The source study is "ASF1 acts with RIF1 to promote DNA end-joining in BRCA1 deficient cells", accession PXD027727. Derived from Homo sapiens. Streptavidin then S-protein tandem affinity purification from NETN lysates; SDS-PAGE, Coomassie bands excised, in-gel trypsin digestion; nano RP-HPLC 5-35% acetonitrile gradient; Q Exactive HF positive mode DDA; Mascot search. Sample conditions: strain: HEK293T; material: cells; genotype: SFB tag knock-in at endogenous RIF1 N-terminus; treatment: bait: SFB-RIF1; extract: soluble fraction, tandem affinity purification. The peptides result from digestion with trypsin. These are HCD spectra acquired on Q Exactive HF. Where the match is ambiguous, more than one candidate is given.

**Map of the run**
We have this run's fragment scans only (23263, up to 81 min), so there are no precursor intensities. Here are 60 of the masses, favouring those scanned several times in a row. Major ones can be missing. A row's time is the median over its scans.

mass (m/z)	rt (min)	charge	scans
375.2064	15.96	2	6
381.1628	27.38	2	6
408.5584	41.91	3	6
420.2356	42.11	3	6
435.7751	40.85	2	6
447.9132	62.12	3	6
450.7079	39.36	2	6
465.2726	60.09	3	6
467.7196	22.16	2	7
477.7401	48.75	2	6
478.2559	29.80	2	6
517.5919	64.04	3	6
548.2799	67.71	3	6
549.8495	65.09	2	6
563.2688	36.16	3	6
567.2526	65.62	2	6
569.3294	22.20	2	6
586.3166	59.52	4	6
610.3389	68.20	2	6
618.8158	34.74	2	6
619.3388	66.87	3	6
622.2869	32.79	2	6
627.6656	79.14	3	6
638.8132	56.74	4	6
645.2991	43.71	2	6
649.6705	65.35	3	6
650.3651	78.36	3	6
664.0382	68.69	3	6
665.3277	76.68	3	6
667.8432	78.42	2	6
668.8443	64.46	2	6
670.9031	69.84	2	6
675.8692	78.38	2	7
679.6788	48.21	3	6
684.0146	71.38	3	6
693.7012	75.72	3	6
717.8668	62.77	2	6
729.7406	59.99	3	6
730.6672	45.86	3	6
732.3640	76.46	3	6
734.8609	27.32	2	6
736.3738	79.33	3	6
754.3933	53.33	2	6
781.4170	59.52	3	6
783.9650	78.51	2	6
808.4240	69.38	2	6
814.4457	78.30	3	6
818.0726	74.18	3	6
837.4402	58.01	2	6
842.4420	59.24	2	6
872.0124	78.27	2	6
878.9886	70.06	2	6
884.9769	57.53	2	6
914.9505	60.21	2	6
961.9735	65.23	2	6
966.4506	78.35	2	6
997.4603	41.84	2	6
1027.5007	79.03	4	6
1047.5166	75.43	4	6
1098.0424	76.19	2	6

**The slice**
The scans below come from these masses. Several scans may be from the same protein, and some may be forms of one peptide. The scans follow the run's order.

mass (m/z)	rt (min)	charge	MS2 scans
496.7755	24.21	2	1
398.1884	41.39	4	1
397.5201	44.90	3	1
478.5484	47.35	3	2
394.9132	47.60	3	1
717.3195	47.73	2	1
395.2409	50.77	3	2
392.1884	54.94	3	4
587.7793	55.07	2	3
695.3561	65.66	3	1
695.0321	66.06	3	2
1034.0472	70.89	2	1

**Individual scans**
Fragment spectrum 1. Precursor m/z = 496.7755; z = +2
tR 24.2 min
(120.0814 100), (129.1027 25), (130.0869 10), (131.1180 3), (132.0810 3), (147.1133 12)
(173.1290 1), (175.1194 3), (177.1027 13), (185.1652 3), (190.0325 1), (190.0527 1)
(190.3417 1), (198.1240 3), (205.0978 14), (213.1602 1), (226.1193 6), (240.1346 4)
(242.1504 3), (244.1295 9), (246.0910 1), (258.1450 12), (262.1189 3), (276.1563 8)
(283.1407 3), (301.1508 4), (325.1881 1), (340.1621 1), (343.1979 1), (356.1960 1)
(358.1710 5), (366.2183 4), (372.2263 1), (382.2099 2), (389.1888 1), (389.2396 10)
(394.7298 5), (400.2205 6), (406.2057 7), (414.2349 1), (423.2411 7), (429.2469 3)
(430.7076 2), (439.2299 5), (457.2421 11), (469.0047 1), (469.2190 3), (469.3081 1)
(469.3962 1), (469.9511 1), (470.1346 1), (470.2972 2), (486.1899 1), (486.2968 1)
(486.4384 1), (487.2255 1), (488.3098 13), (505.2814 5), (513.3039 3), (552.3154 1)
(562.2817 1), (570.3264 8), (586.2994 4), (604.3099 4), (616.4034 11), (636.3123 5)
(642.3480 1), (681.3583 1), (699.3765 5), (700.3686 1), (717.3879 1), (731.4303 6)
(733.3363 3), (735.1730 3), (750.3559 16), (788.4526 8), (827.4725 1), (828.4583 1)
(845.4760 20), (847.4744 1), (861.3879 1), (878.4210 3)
Putative peptide: FGGN[Deamidated]KVIEK (99%)
Fragment matches: 120.08 -> immonium F, 129.10 -> y1-H2O, 845.48 -> y8, 205.10 -> b2, 488.31 -> y4, 177.10 -> a2, 147.11 -> y1, 258.15 -> y2-H2O, 616.40 -> y5, 389.24 -> y3, 130.09 -> y1-NH3, 244.13 -> N[Deamidated]K internal, 788.45 -> y7, 276.16 -> y2, 423.24 -> y8^2+, 400.22 -> GN[Deamidated]KV internal, 731.43 -> y6, 394.73 -> y7^2+, 358.17 -> GGN[Deamidated]K internal, 301.15 -> GN[Deamidated]K internal, 366.22 -> y6^2+, 586.30 -> b6-H2O, 604.31 -> b6, 262.12 -> b3, 185.17 -> VI-CO internal, 470.30 -> y4-H2O, 717.39 -> b7, 343.20 -> N[Deamidated]KV internal, 700.37 -> b7-NH3, 213.16 -> VI internal, 487.23 -> b5-H2O, 414.23 -> y8-H2O^2+

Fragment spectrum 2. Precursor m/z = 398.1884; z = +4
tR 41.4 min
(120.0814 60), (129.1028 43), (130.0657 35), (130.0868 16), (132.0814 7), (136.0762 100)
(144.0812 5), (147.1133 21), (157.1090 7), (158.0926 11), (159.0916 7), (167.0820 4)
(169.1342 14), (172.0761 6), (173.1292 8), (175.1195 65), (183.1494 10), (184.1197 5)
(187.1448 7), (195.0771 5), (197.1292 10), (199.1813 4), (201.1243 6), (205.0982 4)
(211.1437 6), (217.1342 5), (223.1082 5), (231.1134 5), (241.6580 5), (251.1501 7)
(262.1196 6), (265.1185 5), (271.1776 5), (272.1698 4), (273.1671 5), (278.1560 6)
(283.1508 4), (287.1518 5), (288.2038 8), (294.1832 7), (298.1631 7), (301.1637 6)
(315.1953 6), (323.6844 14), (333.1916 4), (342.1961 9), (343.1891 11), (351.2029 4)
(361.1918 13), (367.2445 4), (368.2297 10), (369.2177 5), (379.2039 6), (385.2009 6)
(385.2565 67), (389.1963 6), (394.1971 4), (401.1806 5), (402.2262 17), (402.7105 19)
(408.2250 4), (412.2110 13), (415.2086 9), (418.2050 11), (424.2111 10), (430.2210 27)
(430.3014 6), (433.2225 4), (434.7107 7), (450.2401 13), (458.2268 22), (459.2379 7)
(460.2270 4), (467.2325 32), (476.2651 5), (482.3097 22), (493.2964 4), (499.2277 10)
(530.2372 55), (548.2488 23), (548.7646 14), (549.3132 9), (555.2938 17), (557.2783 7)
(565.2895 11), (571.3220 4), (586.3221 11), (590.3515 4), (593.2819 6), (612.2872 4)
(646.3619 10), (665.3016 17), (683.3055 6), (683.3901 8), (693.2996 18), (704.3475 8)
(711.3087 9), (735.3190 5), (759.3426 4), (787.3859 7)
Putative peptide: RWSYEM[Oxidation]FRNER (99%)
Fragment matches: 136.08 -> immonium Y, 175.12 -> y1, 120.08 -> immonium F, 467.23 -> y7-CH4SO^2+, 430.22 -> b3, 402.71 -> y6-CH4SO^2+, 402.23 -> a3, 361.19 -> y5^2+, 412.21 -> b3-H2O, 565.29 -> a4, 158.09 -> y1-NH3, 343.19 -> b2, 418.21 -> y3, 499.23 -> y7^2+, 704.35 -> y5-NH3, 434.71 -> y6^2+, 557.28 -> y4-NH3, 157.11 -> y1-H2O, 159.09 -> immonium W, 593.28 -> b4, 315.20 -> a2, 401.18 -> y3-NH3
Probably co-isolated: EFRDYPPLR, 3+, precursor 398.21. Ions: 288.20 -> y2, 385.26 -> y3, 433.22 -> b3, 482.31 -> y4, 548.25 -> b4, 711.31 -> b5

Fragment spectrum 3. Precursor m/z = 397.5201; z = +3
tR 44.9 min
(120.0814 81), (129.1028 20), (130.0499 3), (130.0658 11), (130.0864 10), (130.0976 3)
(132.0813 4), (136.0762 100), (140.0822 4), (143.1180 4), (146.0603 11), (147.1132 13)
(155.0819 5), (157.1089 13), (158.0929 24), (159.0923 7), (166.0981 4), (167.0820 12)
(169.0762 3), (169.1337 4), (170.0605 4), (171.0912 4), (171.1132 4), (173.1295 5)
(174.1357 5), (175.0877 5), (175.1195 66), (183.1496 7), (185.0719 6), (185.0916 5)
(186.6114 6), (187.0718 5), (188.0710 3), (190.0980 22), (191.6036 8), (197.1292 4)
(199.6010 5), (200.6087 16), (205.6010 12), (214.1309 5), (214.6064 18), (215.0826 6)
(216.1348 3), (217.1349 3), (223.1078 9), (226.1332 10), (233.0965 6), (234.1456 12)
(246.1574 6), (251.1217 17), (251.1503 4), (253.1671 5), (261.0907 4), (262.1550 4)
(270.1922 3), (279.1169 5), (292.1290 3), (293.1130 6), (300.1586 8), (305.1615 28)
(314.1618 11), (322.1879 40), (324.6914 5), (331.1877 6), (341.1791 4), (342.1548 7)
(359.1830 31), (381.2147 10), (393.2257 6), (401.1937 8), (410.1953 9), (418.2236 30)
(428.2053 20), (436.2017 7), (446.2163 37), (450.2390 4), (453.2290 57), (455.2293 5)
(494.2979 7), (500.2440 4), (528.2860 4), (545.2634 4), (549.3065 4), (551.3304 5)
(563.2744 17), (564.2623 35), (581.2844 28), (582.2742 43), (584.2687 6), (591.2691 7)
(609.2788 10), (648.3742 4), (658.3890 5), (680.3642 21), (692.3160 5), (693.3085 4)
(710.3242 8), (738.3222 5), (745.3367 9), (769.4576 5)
Putative peptide: RW[Oxidation]SYEMFR (75%)
Fragment matches: 136.08 -> immonium Y, 120.08 -> immonium F, 175.12 -> y1, 453.23 -> y3, 582.27 -> y4, 322.19 -> y2, 446.22 -> b3, 564.26 -> y4-H2O, 359.18 -> b2, 418.22 -> a3, 305.16 -> y2-NH3, 581.28 -> a4, 158.09 -> y1-NH3, 428.21 -> b3-H2O, 214.61 -> b3-H2O^2+, 251.12 -> MF-CO internal, 157.11 -> y1-H2O, 609.28 -> b4, 745.34 -> y5, 710.32 -> a5, 159.09 -> immonium W, 591.27 -> b4-H2O, 342.15 -> b2-NH3, 436.20 -> y3-NH3, 331.19 -> a2, 233.10 -> EM-CO internal, 293.11 -> YE internal, 738.32 -> b5, 279.12 -> MF internal, 171.09 -> b2-H2O^2+, 261.09 -> EM internal

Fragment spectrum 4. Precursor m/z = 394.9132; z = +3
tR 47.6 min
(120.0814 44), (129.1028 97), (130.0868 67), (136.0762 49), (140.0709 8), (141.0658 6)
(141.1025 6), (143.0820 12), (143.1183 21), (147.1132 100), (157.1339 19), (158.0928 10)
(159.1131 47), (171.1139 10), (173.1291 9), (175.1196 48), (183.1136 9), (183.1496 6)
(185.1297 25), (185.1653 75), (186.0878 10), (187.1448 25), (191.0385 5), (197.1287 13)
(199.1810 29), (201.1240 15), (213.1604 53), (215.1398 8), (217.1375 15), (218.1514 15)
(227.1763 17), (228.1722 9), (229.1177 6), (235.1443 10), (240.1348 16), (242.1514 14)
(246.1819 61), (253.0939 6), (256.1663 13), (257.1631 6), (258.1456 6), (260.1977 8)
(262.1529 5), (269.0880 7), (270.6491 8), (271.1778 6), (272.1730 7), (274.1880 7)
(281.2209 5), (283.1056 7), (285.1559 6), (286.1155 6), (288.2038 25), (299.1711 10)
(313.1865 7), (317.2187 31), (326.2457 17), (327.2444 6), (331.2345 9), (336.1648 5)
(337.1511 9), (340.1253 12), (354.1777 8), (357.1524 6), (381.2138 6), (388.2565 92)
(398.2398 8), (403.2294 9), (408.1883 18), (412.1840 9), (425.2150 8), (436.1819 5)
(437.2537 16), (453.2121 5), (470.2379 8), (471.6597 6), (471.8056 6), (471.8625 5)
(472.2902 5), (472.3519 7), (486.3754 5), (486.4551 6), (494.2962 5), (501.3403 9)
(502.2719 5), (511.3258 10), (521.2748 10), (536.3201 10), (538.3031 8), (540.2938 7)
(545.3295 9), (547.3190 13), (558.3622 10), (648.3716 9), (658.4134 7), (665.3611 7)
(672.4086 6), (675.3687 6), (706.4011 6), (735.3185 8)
Putative peptide: VLIANNGIAAVK (99%)
Fragment matches: 147.11 -> y1, 129.10 -> y1-H2O, 388.26 -> y4, 185.17 -> a2, 130.09 -> y1-NH3, 246.18 -> y2, 213.16 -> b2, 159.11 -> y3^2+, 317.22 -> y3, 326.25 -> b3, 242.15 -> GIA internal, 256.17 -> IAA internal, 299.17 -> IAN internal, 511.33 -> b5, 558.36 -> y6, 228.17 -> y2-H2O, 501.34 -> y5, 313.19 -> GIAA internal, 665.36 -> b7-NH3, 286.12 -> NNG internal, 285.16 -> NGI internal, 357.15 -> ANNG internal, 672.41 -> y7, 494.30 -> b5-NH3

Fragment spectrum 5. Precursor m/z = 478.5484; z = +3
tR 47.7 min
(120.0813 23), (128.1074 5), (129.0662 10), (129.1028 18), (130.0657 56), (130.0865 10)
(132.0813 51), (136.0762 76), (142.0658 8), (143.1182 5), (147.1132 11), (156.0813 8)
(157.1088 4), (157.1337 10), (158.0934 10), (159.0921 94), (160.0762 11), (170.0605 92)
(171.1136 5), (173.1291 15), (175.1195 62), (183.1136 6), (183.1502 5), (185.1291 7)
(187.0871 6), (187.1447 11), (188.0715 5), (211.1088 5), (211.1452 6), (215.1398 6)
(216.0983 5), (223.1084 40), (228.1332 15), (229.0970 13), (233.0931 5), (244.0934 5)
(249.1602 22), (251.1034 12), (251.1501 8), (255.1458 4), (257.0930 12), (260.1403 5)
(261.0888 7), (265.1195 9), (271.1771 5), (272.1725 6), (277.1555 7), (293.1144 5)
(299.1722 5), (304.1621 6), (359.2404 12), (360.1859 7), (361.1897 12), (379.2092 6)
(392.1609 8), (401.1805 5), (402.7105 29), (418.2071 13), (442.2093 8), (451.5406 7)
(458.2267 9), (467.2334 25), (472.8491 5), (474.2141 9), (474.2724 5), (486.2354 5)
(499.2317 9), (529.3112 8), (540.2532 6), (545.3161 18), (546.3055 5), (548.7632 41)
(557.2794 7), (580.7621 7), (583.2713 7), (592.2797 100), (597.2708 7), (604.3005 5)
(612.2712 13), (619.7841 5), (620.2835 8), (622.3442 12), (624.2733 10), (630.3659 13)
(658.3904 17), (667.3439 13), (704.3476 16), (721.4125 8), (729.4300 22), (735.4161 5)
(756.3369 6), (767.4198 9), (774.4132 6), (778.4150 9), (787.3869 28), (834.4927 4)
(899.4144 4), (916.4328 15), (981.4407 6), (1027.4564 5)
Relative to scan 2, this peptide measures about 156.10 Da lighter. The peaks in common include scan 2's y1, y3, y5^2+ and y7^2+.
Putative peptide: WSYEM[Oxidation]FRNER (99%)
Fragment matches: 592.28 -> y9-CH4SO^2+, 159.09 -> immonium W, 136.08 -> immonium Y, 175.12 -> y1, 548.76 -> y8-CH4SO^2+, 467.23 -> y7-CH4SO^2+, 120.08 -> immonium F, 704.35 -> y5-NH3, 418.21 -> y3, 361.19 -> y5^2+, 158.09 -> y1-NH3, 624.27 -> y9^2+, 499.23 -> y7^2+, 580.76 -> y8^2+, 557.28 -> y4-NH3, 304.16 -> y2, 401.18 -> y3-NH3, 157.11 -> y1-H2O

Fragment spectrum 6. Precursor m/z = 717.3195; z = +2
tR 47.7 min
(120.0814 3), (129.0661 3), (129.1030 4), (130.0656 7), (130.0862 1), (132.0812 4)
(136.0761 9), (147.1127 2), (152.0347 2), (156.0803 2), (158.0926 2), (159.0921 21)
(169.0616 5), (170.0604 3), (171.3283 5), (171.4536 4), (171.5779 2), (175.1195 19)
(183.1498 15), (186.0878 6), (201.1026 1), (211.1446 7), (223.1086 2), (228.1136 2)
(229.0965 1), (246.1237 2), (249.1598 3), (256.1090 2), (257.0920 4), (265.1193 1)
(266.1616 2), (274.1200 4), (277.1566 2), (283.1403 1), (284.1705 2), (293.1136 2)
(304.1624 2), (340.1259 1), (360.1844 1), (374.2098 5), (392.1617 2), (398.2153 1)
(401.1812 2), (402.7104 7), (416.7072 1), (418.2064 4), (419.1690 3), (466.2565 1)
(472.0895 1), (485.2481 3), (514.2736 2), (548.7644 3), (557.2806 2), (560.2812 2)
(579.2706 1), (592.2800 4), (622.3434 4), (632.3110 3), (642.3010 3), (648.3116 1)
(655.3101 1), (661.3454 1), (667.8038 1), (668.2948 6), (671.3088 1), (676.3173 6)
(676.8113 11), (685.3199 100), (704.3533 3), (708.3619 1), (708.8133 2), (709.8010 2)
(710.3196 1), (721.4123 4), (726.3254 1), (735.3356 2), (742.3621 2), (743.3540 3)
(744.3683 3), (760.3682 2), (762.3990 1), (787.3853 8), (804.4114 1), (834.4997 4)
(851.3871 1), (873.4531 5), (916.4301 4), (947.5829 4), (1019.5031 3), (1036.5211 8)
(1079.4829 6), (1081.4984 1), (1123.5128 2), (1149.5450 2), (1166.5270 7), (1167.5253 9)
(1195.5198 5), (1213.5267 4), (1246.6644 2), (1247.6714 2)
Same neutral mass as scan 5, in a different charge state and at about the same time. Recurring here: that scan's y1, y2 and y3.
Putative peptide: WSYEM[Oxidation]FRNER (90%)
Fragment matches: 685.32 -> prec-CH4SO^2+, 159.09 -> immonium W, 175.12 -> y1, 136.08 -> immonium Y, 1195.52 -> b9-CH4SO, 274.12 -> b2, 418.21 -> y3, 704.35 -> y5-NH3, 419.17 -> b3-H2O, 120.08 -> immonium F, 256.11 -> b2-H2O, 557.28 -> y4-NH3, 246.12 -> a2, 401.18 -> y3-NH3, 158.09 -> y1-NH3, 304.16 -> y2, 708.81 -> prec-NH3^2+, 804.41 -> y6-CH4SO, 851.39 -> y6-NH3

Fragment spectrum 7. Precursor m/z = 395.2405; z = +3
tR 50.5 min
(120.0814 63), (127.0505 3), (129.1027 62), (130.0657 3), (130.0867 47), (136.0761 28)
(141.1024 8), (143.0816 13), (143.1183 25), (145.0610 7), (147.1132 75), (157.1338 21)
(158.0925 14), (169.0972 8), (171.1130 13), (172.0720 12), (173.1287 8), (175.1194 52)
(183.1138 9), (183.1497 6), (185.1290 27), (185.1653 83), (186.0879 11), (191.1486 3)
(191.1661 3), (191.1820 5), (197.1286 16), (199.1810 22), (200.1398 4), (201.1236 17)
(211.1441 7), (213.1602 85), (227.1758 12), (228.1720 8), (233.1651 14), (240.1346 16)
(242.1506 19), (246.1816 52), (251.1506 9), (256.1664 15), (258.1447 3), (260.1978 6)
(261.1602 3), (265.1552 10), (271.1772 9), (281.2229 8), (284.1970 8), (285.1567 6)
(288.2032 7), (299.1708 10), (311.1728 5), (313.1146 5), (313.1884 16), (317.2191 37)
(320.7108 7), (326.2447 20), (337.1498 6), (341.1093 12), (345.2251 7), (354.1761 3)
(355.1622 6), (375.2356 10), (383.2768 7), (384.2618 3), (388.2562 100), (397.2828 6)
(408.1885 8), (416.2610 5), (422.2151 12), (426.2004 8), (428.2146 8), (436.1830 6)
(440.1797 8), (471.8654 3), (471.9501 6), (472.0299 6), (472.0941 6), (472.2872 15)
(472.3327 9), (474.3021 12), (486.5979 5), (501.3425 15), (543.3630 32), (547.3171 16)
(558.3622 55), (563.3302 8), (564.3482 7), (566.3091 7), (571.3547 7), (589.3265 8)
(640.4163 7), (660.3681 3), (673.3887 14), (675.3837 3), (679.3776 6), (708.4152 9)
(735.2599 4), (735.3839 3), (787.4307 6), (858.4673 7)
Relative to scan 4, the neutral mass is about 0.98 Da heavier. Recurring here: that scan's b2, b3, y1, y2, y3, y4, y5 and y6. Shifted by that mass: scan 4's y7 to 673.39.
Putative peptide: VLIANN[Deamidated]GIAAVK (99%)
Fragment matches: 388.26 -> y4, 213.16 -> b2, 185.17 -> a2, 147.11 -> y1, 129.10 -> y1-H2O, 558.36 -> y6, 246.18 -> y2, 130.09 -> y1-NH3, 317.22 -> y3, 326.24 -> b3, 242.15 -> GIA internal, 313.19 -> GIAA internal, 501.34 -> y5, 256.17 -> IAA internal, 673.39 -> y7, 299.17 -> IAN internal, 228.17 -> y2-H2O, 858.47 -> y9, 787.43 -> y8, 397.28 -> b4

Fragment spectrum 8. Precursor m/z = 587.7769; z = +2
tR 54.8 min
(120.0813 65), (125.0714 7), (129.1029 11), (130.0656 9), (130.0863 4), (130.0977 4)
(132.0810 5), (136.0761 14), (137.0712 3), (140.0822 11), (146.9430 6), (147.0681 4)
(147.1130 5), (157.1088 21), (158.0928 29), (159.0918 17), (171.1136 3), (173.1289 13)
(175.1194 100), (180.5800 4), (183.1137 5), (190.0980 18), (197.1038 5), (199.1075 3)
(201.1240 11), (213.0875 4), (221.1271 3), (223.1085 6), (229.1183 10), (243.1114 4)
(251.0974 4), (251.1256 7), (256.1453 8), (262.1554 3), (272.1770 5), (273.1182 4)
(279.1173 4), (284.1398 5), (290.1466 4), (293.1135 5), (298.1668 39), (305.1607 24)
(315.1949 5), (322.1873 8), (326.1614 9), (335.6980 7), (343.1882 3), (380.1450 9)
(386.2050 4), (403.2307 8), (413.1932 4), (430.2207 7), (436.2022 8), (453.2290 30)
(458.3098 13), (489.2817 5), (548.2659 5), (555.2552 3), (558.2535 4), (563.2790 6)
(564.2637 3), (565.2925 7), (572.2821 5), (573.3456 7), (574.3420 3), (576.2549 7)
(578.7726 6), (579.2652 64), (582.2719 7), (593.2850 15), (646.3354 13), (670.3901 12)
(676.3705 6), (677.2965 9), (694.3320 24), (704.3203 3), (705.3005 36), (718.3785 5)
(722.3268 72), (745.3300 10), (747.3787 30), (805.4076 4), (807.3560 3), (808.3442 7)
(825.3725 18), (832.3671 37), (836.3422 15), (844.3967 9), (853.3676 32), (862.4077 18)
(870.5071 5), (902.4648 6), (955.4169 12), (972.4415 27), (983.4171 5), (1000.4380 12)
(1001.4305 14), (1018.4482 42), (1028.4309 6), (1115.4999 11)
Compared with scan 2, the neutral mass is about 415.19 Da lighter. Shared peaks include scan 2's b2, b3, b4 and y1.
Putative peptide: RWSYEMFR (99%)
Fragment matches: 175.12 -> y1, 722.33 -> b5, 120.08 -> immonium F, 579.27 -> prec-NH3^2+, 1018.45 -> y7, 832.37 -> y6, 705.30 -> b5-NH3, 853.37 -> b6, 453.23 -> y3, 158.09 -> y1-NH3, 972.44 -> a7, 305.16 -> y2-NH3, 694.33 -> a5, 157.11 -> y1-H2O, 825.37 -> a6, 159.09 -> immonium W, 593.29 -> b4, 836.34 -> b6-NH3, 136.08 -> immonium Y, 1000.44 -> b7, 745.33 -> y5, 326.16 -> b2-NH3, 380.15 -> SYE internal, 436.20 -> y3-NH3, 322.19 -> y2, 565.29 -> a4, 582.27 -> y4, 430.22 -> b3, 576.25 -> b4-NH3, 578.77 -> prec-H2O^2+, 293.11 -> YE internal, 315.19 -> a2, 983.42 -> b7-NH3, 279.12 -> MF internal, 413.19 -> b3-NH3, 343.19 -> b2, 704.32 -> b5-H2O, 564.26 -> y4-H2O

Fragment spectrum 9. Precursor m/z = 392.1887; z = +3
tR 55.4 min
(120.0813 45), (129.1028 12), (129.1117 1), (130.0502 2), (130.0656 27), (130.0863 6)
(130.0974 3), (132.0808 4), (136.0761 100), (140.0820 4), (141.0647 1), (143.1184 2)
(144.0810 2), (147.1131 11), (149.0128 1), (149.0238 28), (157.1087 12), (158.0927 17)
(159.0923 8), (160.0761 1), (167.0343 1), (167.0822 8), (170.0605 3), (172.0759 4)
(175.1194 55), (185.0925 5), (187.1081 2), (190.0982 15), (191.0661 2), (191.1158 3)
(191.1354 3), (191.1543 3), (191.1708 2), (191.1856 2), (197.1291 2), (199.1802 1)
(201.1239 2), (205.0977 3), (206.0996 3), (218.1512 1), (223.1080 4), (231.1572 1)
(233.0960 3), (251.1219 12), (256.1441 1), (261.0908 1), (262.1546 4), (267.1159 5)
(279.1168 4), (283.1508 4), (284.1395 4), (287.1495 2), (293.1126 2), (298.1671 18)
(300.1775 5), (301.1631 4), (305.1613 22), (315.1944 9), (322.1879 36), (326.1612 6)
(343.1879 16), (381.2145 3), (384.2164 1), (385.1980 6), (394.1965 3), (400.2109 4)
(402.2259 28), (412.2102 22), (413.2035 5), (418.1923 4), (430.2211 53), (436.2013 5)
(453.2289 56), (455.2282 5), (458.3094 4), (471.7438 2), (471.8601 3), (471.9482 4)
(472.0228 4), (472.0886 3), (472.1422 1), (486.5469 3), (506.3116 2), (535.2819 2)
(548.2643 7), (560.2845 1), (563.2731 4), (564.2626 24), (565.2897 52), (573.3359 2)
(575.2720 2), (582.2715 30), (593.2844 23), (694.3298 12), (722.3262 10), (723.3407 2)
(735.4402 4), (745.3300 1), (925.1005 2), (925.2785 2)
Same neutral mass as scan 8, at another charge. The peaks in common include scan 8's b3, b4, b5, y1, y2, y3, y4 and y5.
Putative peptide: RWSYEMFR (99%)
Fragment matches: 136.08 -> immonium Y, 453.23 -> y3, 175.12 -> y1, 430.22 -> b3, 565.29 -> a4, 120.08 -> immonium F, 322.19 -> y2, 582.27 -> y4, 402.23 -> a3, 564.26 -> y4-H2O, 593.28 -> b4, 412.21 -> b3-H2O, 305.16 -> y2-NH3, 158.09 -> y1-NH3, 343.19 -> b2, 251.12 -> MF-CO internal, 694.33 -> a5, 157.11 -> y1-H2O, 722.33 -> b5, 315.19 -> a2, 159.09 -> immonium W, 326.16 -> b2-NH3, 436.20 -> y3-NH3, 279.12 -> MF internal, 233.10 -> EM-CO internal, 575.27 -> b4-H2O, 293.11 -> YE internal, 745.33 -> y5, 129.11 -> a1, 261.09 -> EM internal

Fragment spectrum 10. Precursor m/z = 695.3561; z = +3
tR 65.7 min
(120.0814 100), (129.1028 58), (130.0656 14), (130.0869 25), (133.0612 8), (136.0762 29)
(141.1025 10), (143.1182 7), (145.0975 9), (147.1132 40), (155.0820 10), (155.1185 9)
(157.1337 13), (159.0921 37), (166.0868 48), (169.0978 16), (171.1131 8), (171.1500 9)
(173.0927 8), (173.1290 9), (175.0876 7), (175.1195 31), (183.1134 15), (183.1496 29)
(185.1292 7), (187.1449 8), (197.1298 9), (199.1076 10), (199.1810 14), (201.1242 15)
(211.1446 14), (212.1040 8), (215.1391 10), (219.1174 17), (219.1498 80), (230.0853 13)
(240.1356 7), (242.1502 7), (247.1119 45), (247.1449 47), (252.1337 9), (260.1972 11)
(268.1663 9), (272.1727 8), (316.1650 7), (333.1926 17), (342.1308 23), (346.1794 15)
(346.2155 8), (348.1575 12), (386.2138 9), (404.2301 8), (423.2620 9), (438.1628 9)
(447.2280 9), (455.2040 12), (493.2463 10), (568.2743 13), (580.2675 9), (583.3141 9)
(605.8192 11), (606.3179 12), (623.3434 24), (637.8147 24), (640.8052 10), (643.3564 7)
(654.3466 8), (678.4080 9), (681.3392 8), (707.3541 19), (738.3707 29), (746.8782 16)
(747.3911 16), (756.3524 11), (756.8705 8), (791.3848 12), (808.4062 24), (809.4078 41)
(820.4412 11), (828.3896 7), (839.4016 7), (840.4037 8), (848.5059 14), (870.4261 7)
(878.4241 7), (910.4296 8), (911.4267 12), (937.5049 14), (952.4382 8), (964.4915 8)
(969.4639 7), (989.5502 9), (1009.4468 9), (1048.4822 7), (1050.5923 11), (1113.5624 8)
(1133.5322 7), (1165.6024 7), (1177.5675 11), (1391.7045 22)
Putative peptide: FVVM[Oxidation]VTPEDLKAN[Deamidated]AEYIK (99%)
Fragment matches: 120.08 -> immonium F, 219.15 -> a2, 129.10 -> y1-H2O, 247.14 -> b2, 809.41 -> y7, 147.11 -> y1, 136.08 -> immonium Y, 738.37 -> y6, 130.09 -> y1-NH3, 623.34 -> y5, 342.13 -> PED internal, 1391.70 -> y12, 746.88 -> y13^2+, 346.18 -> VVM[Oxidation] internal, 937.50 -> y8, 791.38 -> y7-H2O, 348.16 -> M[Oxidation]VT internal, 606.32 -> y5-NH3, 260.20 -> y2, 1050.59 -> y9, 493.25 -> b4, 423.26 -> y3, 583.31 -> y10^2+, 447.23 -> VM[Oxidation]VT internal, 654.35 -> PEDLKA internal, 346.22 -> b3, 1165.60 -> y10, 969.46 -> b17^2+

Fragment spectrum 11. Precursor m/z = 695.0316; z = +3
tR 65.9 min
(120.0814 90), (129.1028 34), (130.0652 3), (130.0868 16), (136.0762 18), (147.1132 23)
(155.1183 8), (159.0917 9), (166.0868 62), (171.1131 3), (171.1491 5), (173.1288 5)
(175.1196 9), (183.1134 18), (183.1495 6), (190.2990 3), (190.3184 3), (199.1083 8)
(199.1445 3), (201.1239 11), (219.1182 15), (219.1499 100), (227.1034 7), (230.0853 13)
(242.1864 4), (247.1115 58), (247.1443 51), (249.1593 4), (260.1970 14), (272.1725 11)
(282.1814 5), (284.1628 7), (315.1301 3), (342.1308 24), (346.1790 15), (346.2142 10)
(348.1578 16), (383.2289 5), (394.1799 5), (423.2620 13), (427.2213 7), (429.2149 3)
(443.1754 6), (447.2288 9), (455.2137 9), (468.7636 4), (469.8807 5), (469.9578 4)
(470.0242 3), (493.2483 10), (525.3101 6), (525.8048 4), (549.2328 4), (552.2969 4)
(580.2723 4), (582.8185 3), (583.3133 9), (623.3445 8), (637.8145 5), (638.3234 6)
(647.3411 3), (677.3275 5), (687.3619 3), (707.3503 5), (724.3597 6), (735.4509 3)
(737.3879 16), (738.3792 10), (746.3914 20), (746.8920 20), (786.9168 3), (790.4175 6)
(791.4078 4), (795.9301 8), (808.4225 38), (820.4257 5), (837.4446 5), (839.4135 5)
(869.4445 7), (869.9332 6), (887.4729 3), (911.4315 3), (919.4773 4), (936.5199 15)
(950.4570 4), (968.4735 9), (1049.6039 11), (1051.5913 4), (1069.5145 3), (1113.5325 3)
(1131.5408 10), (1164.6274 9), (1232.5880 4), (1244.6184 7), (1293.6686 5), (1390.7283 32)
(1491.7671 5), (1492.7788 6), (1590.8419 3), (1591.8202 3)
Compared with scan 10, the neutral mass is about 0.97 Da lighter. Shared peaks include that scan's b2, b3, b4, y1, y2, y3 and y5. Shifted by that mass: that scan's y6 to 737.39, y7 to 808.42, y8 to 936.52, y9 to 1049.60, y10 to 1164.63.
Putative peptide: FVVM[Oxidation]VTPEDLKANAEYIK (99%)
Fragment matches: 219.15 -> a2, 120.08 -> immonium F, 247.11 -> VM[Oxidation] internal, 247.14 -> b2, 808.42 -> y7, 129.10 -> y1-H2O, 1390.73 -> y12, 342.13 -> PED internal, 147.11 -> y1, 746.89 -> y13^2+ M+1, 746.39 -> y13^2+, 136.08 -> immonium Y, 183.11 -> VT-H2O internal, 348.16 -> M[Oxidation]VT internal, 737.39 -> y6, 130.09 -> y1-NH3, 346.18 -> VVM[Oxidation] internal, 219.12 -> VM[Oxidation]-CO internal, 936.52 -> y8, 260.20 -> y2, 423.26 -> y3, 1049.60 -> y9, 201.12 -> VT internal, 493.25 -> b4, 346.21 -> b3, 447.23 -> VM[Oxidation]VT internal, 455.21 -> PEDL internal, 583.31 -> PEDLK internal, 1164.63 -> y10, 623.34 -> y5, 795.93 -> y14^2+, 199.11 -> TP internal, 869.44 -> y15^2+, 427.22 -> VTPE internal, 227.10 -> PE internal, 1492.78 -> y13 M+1, 790.42 -> b7, 525.31 -> y9^2+, 837.44 -> y15-CH4SO^2+, 1293.67 -> y11, 173.13 -> VT-CO internal, 171.15 -> VV-CO internal, 1491.77 -> y13, 791.41 -> y7-NH3, 468.76 -> y8^2+, 242.19 -> y2-H2O, 647.34 -> y11^2+, 171.11 -> TP-CO internal, 1590.84 -> y14, 786.92 -> y14-H2O^2+, 687.36 -> y12-NH3^2+, 199.14 -> VV internal, 582.82 -> y10^2+, 315.13 -> NAE internal

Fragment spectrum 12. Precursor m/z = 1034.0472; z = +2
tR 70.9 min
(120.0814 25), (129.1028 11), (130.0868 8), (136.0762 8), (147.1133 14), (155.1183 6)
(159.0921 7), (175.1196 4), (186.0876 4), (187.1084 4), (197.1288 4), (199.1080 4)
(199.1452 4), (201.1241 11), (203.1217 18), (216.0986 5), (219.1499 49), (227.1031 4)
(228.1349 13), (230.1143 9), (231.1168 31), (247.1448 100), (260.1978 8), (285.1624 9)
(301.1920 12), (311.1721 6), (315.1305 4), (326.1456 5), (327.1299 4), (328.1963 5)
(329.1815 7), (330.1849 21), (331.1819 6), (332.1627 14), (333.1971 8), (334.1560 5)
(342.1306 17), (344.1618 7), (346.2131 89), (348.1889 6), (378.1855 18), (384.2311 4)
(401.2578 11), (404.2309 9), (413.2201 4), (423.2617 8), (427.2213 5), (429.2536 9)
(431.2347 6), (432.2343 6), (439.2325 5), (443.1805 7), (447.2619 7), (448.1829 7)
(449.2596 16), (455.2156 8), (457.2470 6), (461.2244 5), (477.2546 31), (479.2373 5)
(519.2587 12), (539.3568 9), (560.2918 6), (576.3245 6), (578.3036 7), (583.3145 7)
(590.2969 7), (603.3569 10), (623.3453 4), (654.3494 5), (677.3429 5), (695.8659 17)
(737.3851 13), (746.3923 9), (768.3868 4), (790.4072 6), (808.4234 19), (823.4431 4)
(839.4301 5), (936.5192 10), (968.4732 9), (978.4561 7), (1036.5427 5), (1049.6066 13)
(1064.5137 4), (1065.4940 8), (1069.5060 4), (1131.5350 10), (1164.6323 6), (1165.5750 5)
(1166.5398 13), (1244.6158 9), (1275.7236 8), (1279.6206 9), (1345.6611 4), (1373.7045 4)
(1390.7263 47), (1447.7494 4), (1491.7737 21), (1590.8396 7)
Compared with scan 11, the neutral mass is about 15.99 Da lighter. Shared peaks include that scan's y7, y8, y9, y10, y12, y13, y13^2+ and y14. Moved by the same mass: that scan's b4 to 477.25.
Putative peptide: FVVMVTPEDLKANAEYIK (99%)
Fragment matches: 247.14 -> b2, 346.21 -> b3, 219.15 -> a2, 1390.73 -> y12, 477.25 -> b4, 231.12 -> VM internal, 120.08 -> immonium F, 330.18 -> VVM internal, 1491.77 -> y13, 808.42 -> y7, 203.12 -> VM-CO internal, 695.87 -> y12^2+, 342.13 -> PED internal, 449.26 -> a4, 332.16 -> MVT internal, 147.11 -> y1, 737.39 -> y6, 1049.61 -> y9, 201.12 -> VT internal, 129.10 -> y1-H2O, 936.52 -> y8, 746.39 -> y13^2+, 429.25 -> VVMV internal, 136.08 -> immonium Y, 455.22 -> PEDL internal, 423.26 -> y3, 130.09 -> y1-NH3, 260.20 -> y2, 1590.84 -> y14, 443.18 -> TPED internal, 583.31 -> PEDLK internal, 1164.63 -> y10, 576.32 -> b5, 431.23 -> VMVT internal, 790.41 -> y7-H2O, 427.22 -> VTPE internal, 654.35 -> PEDLKA internal, 1373.70 -> y12-NH3, 315.13 -> NAE internal, 623.35 -> y5, 199.11 -> TP internal, 227.10 -> PE internal, 186.09 -> AN internal, 199.15 -> VV internal

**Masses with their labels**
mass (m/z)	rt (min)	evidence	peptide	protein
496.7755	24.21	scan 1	FGGN[Deamidated]KVIEK	ACACA
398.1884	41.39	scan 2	RWSYEM[Oxidation]FRNER	ACACA
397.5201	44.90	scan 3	RW[Oxidation]SYEMFR (uncertain)	ACACA, if the peptide is right
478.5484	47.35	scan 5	WSYEM[Oxidation]FRNER	ACACA
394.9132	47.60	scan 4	VLIANNGIAAVK	ACACA (or a close relative)
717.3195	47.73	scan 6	WSYEM[Oxidation]FRNER	ACACA
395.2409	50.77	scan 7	VLIANN[Deamidated]GIAAVK	ACACA (or a close relative)
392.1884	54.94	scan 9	RWSYEMFR	ACACA
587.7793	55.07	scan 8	RWSYEMFR	ACACA
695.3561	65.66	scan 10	FVVM[Oxidation]VTPEDLKAN[Deamidated]AEYIK	ACACA (or a close relative)
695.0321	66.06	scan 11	FVVM[Oxidation]VTPEDLKANAEYIK	ACACA (or a close relative)
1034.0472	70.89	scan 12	FVVMVTPEDLKANAEYIK	ACACA (or a close relative)

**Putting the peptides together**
- Scans 1, 2, 4, 5, 6, 7, 8, 9, 10, 11 and 12: 6 peptides of Acetyl-CoA carboxylase 1 (ACACA, Q13085). These scans cover residues 112-132, 139-149 and 153-170 of its 2346 residues. 2 of the peptides could also come from a close relative. Scan 3 may belong here too.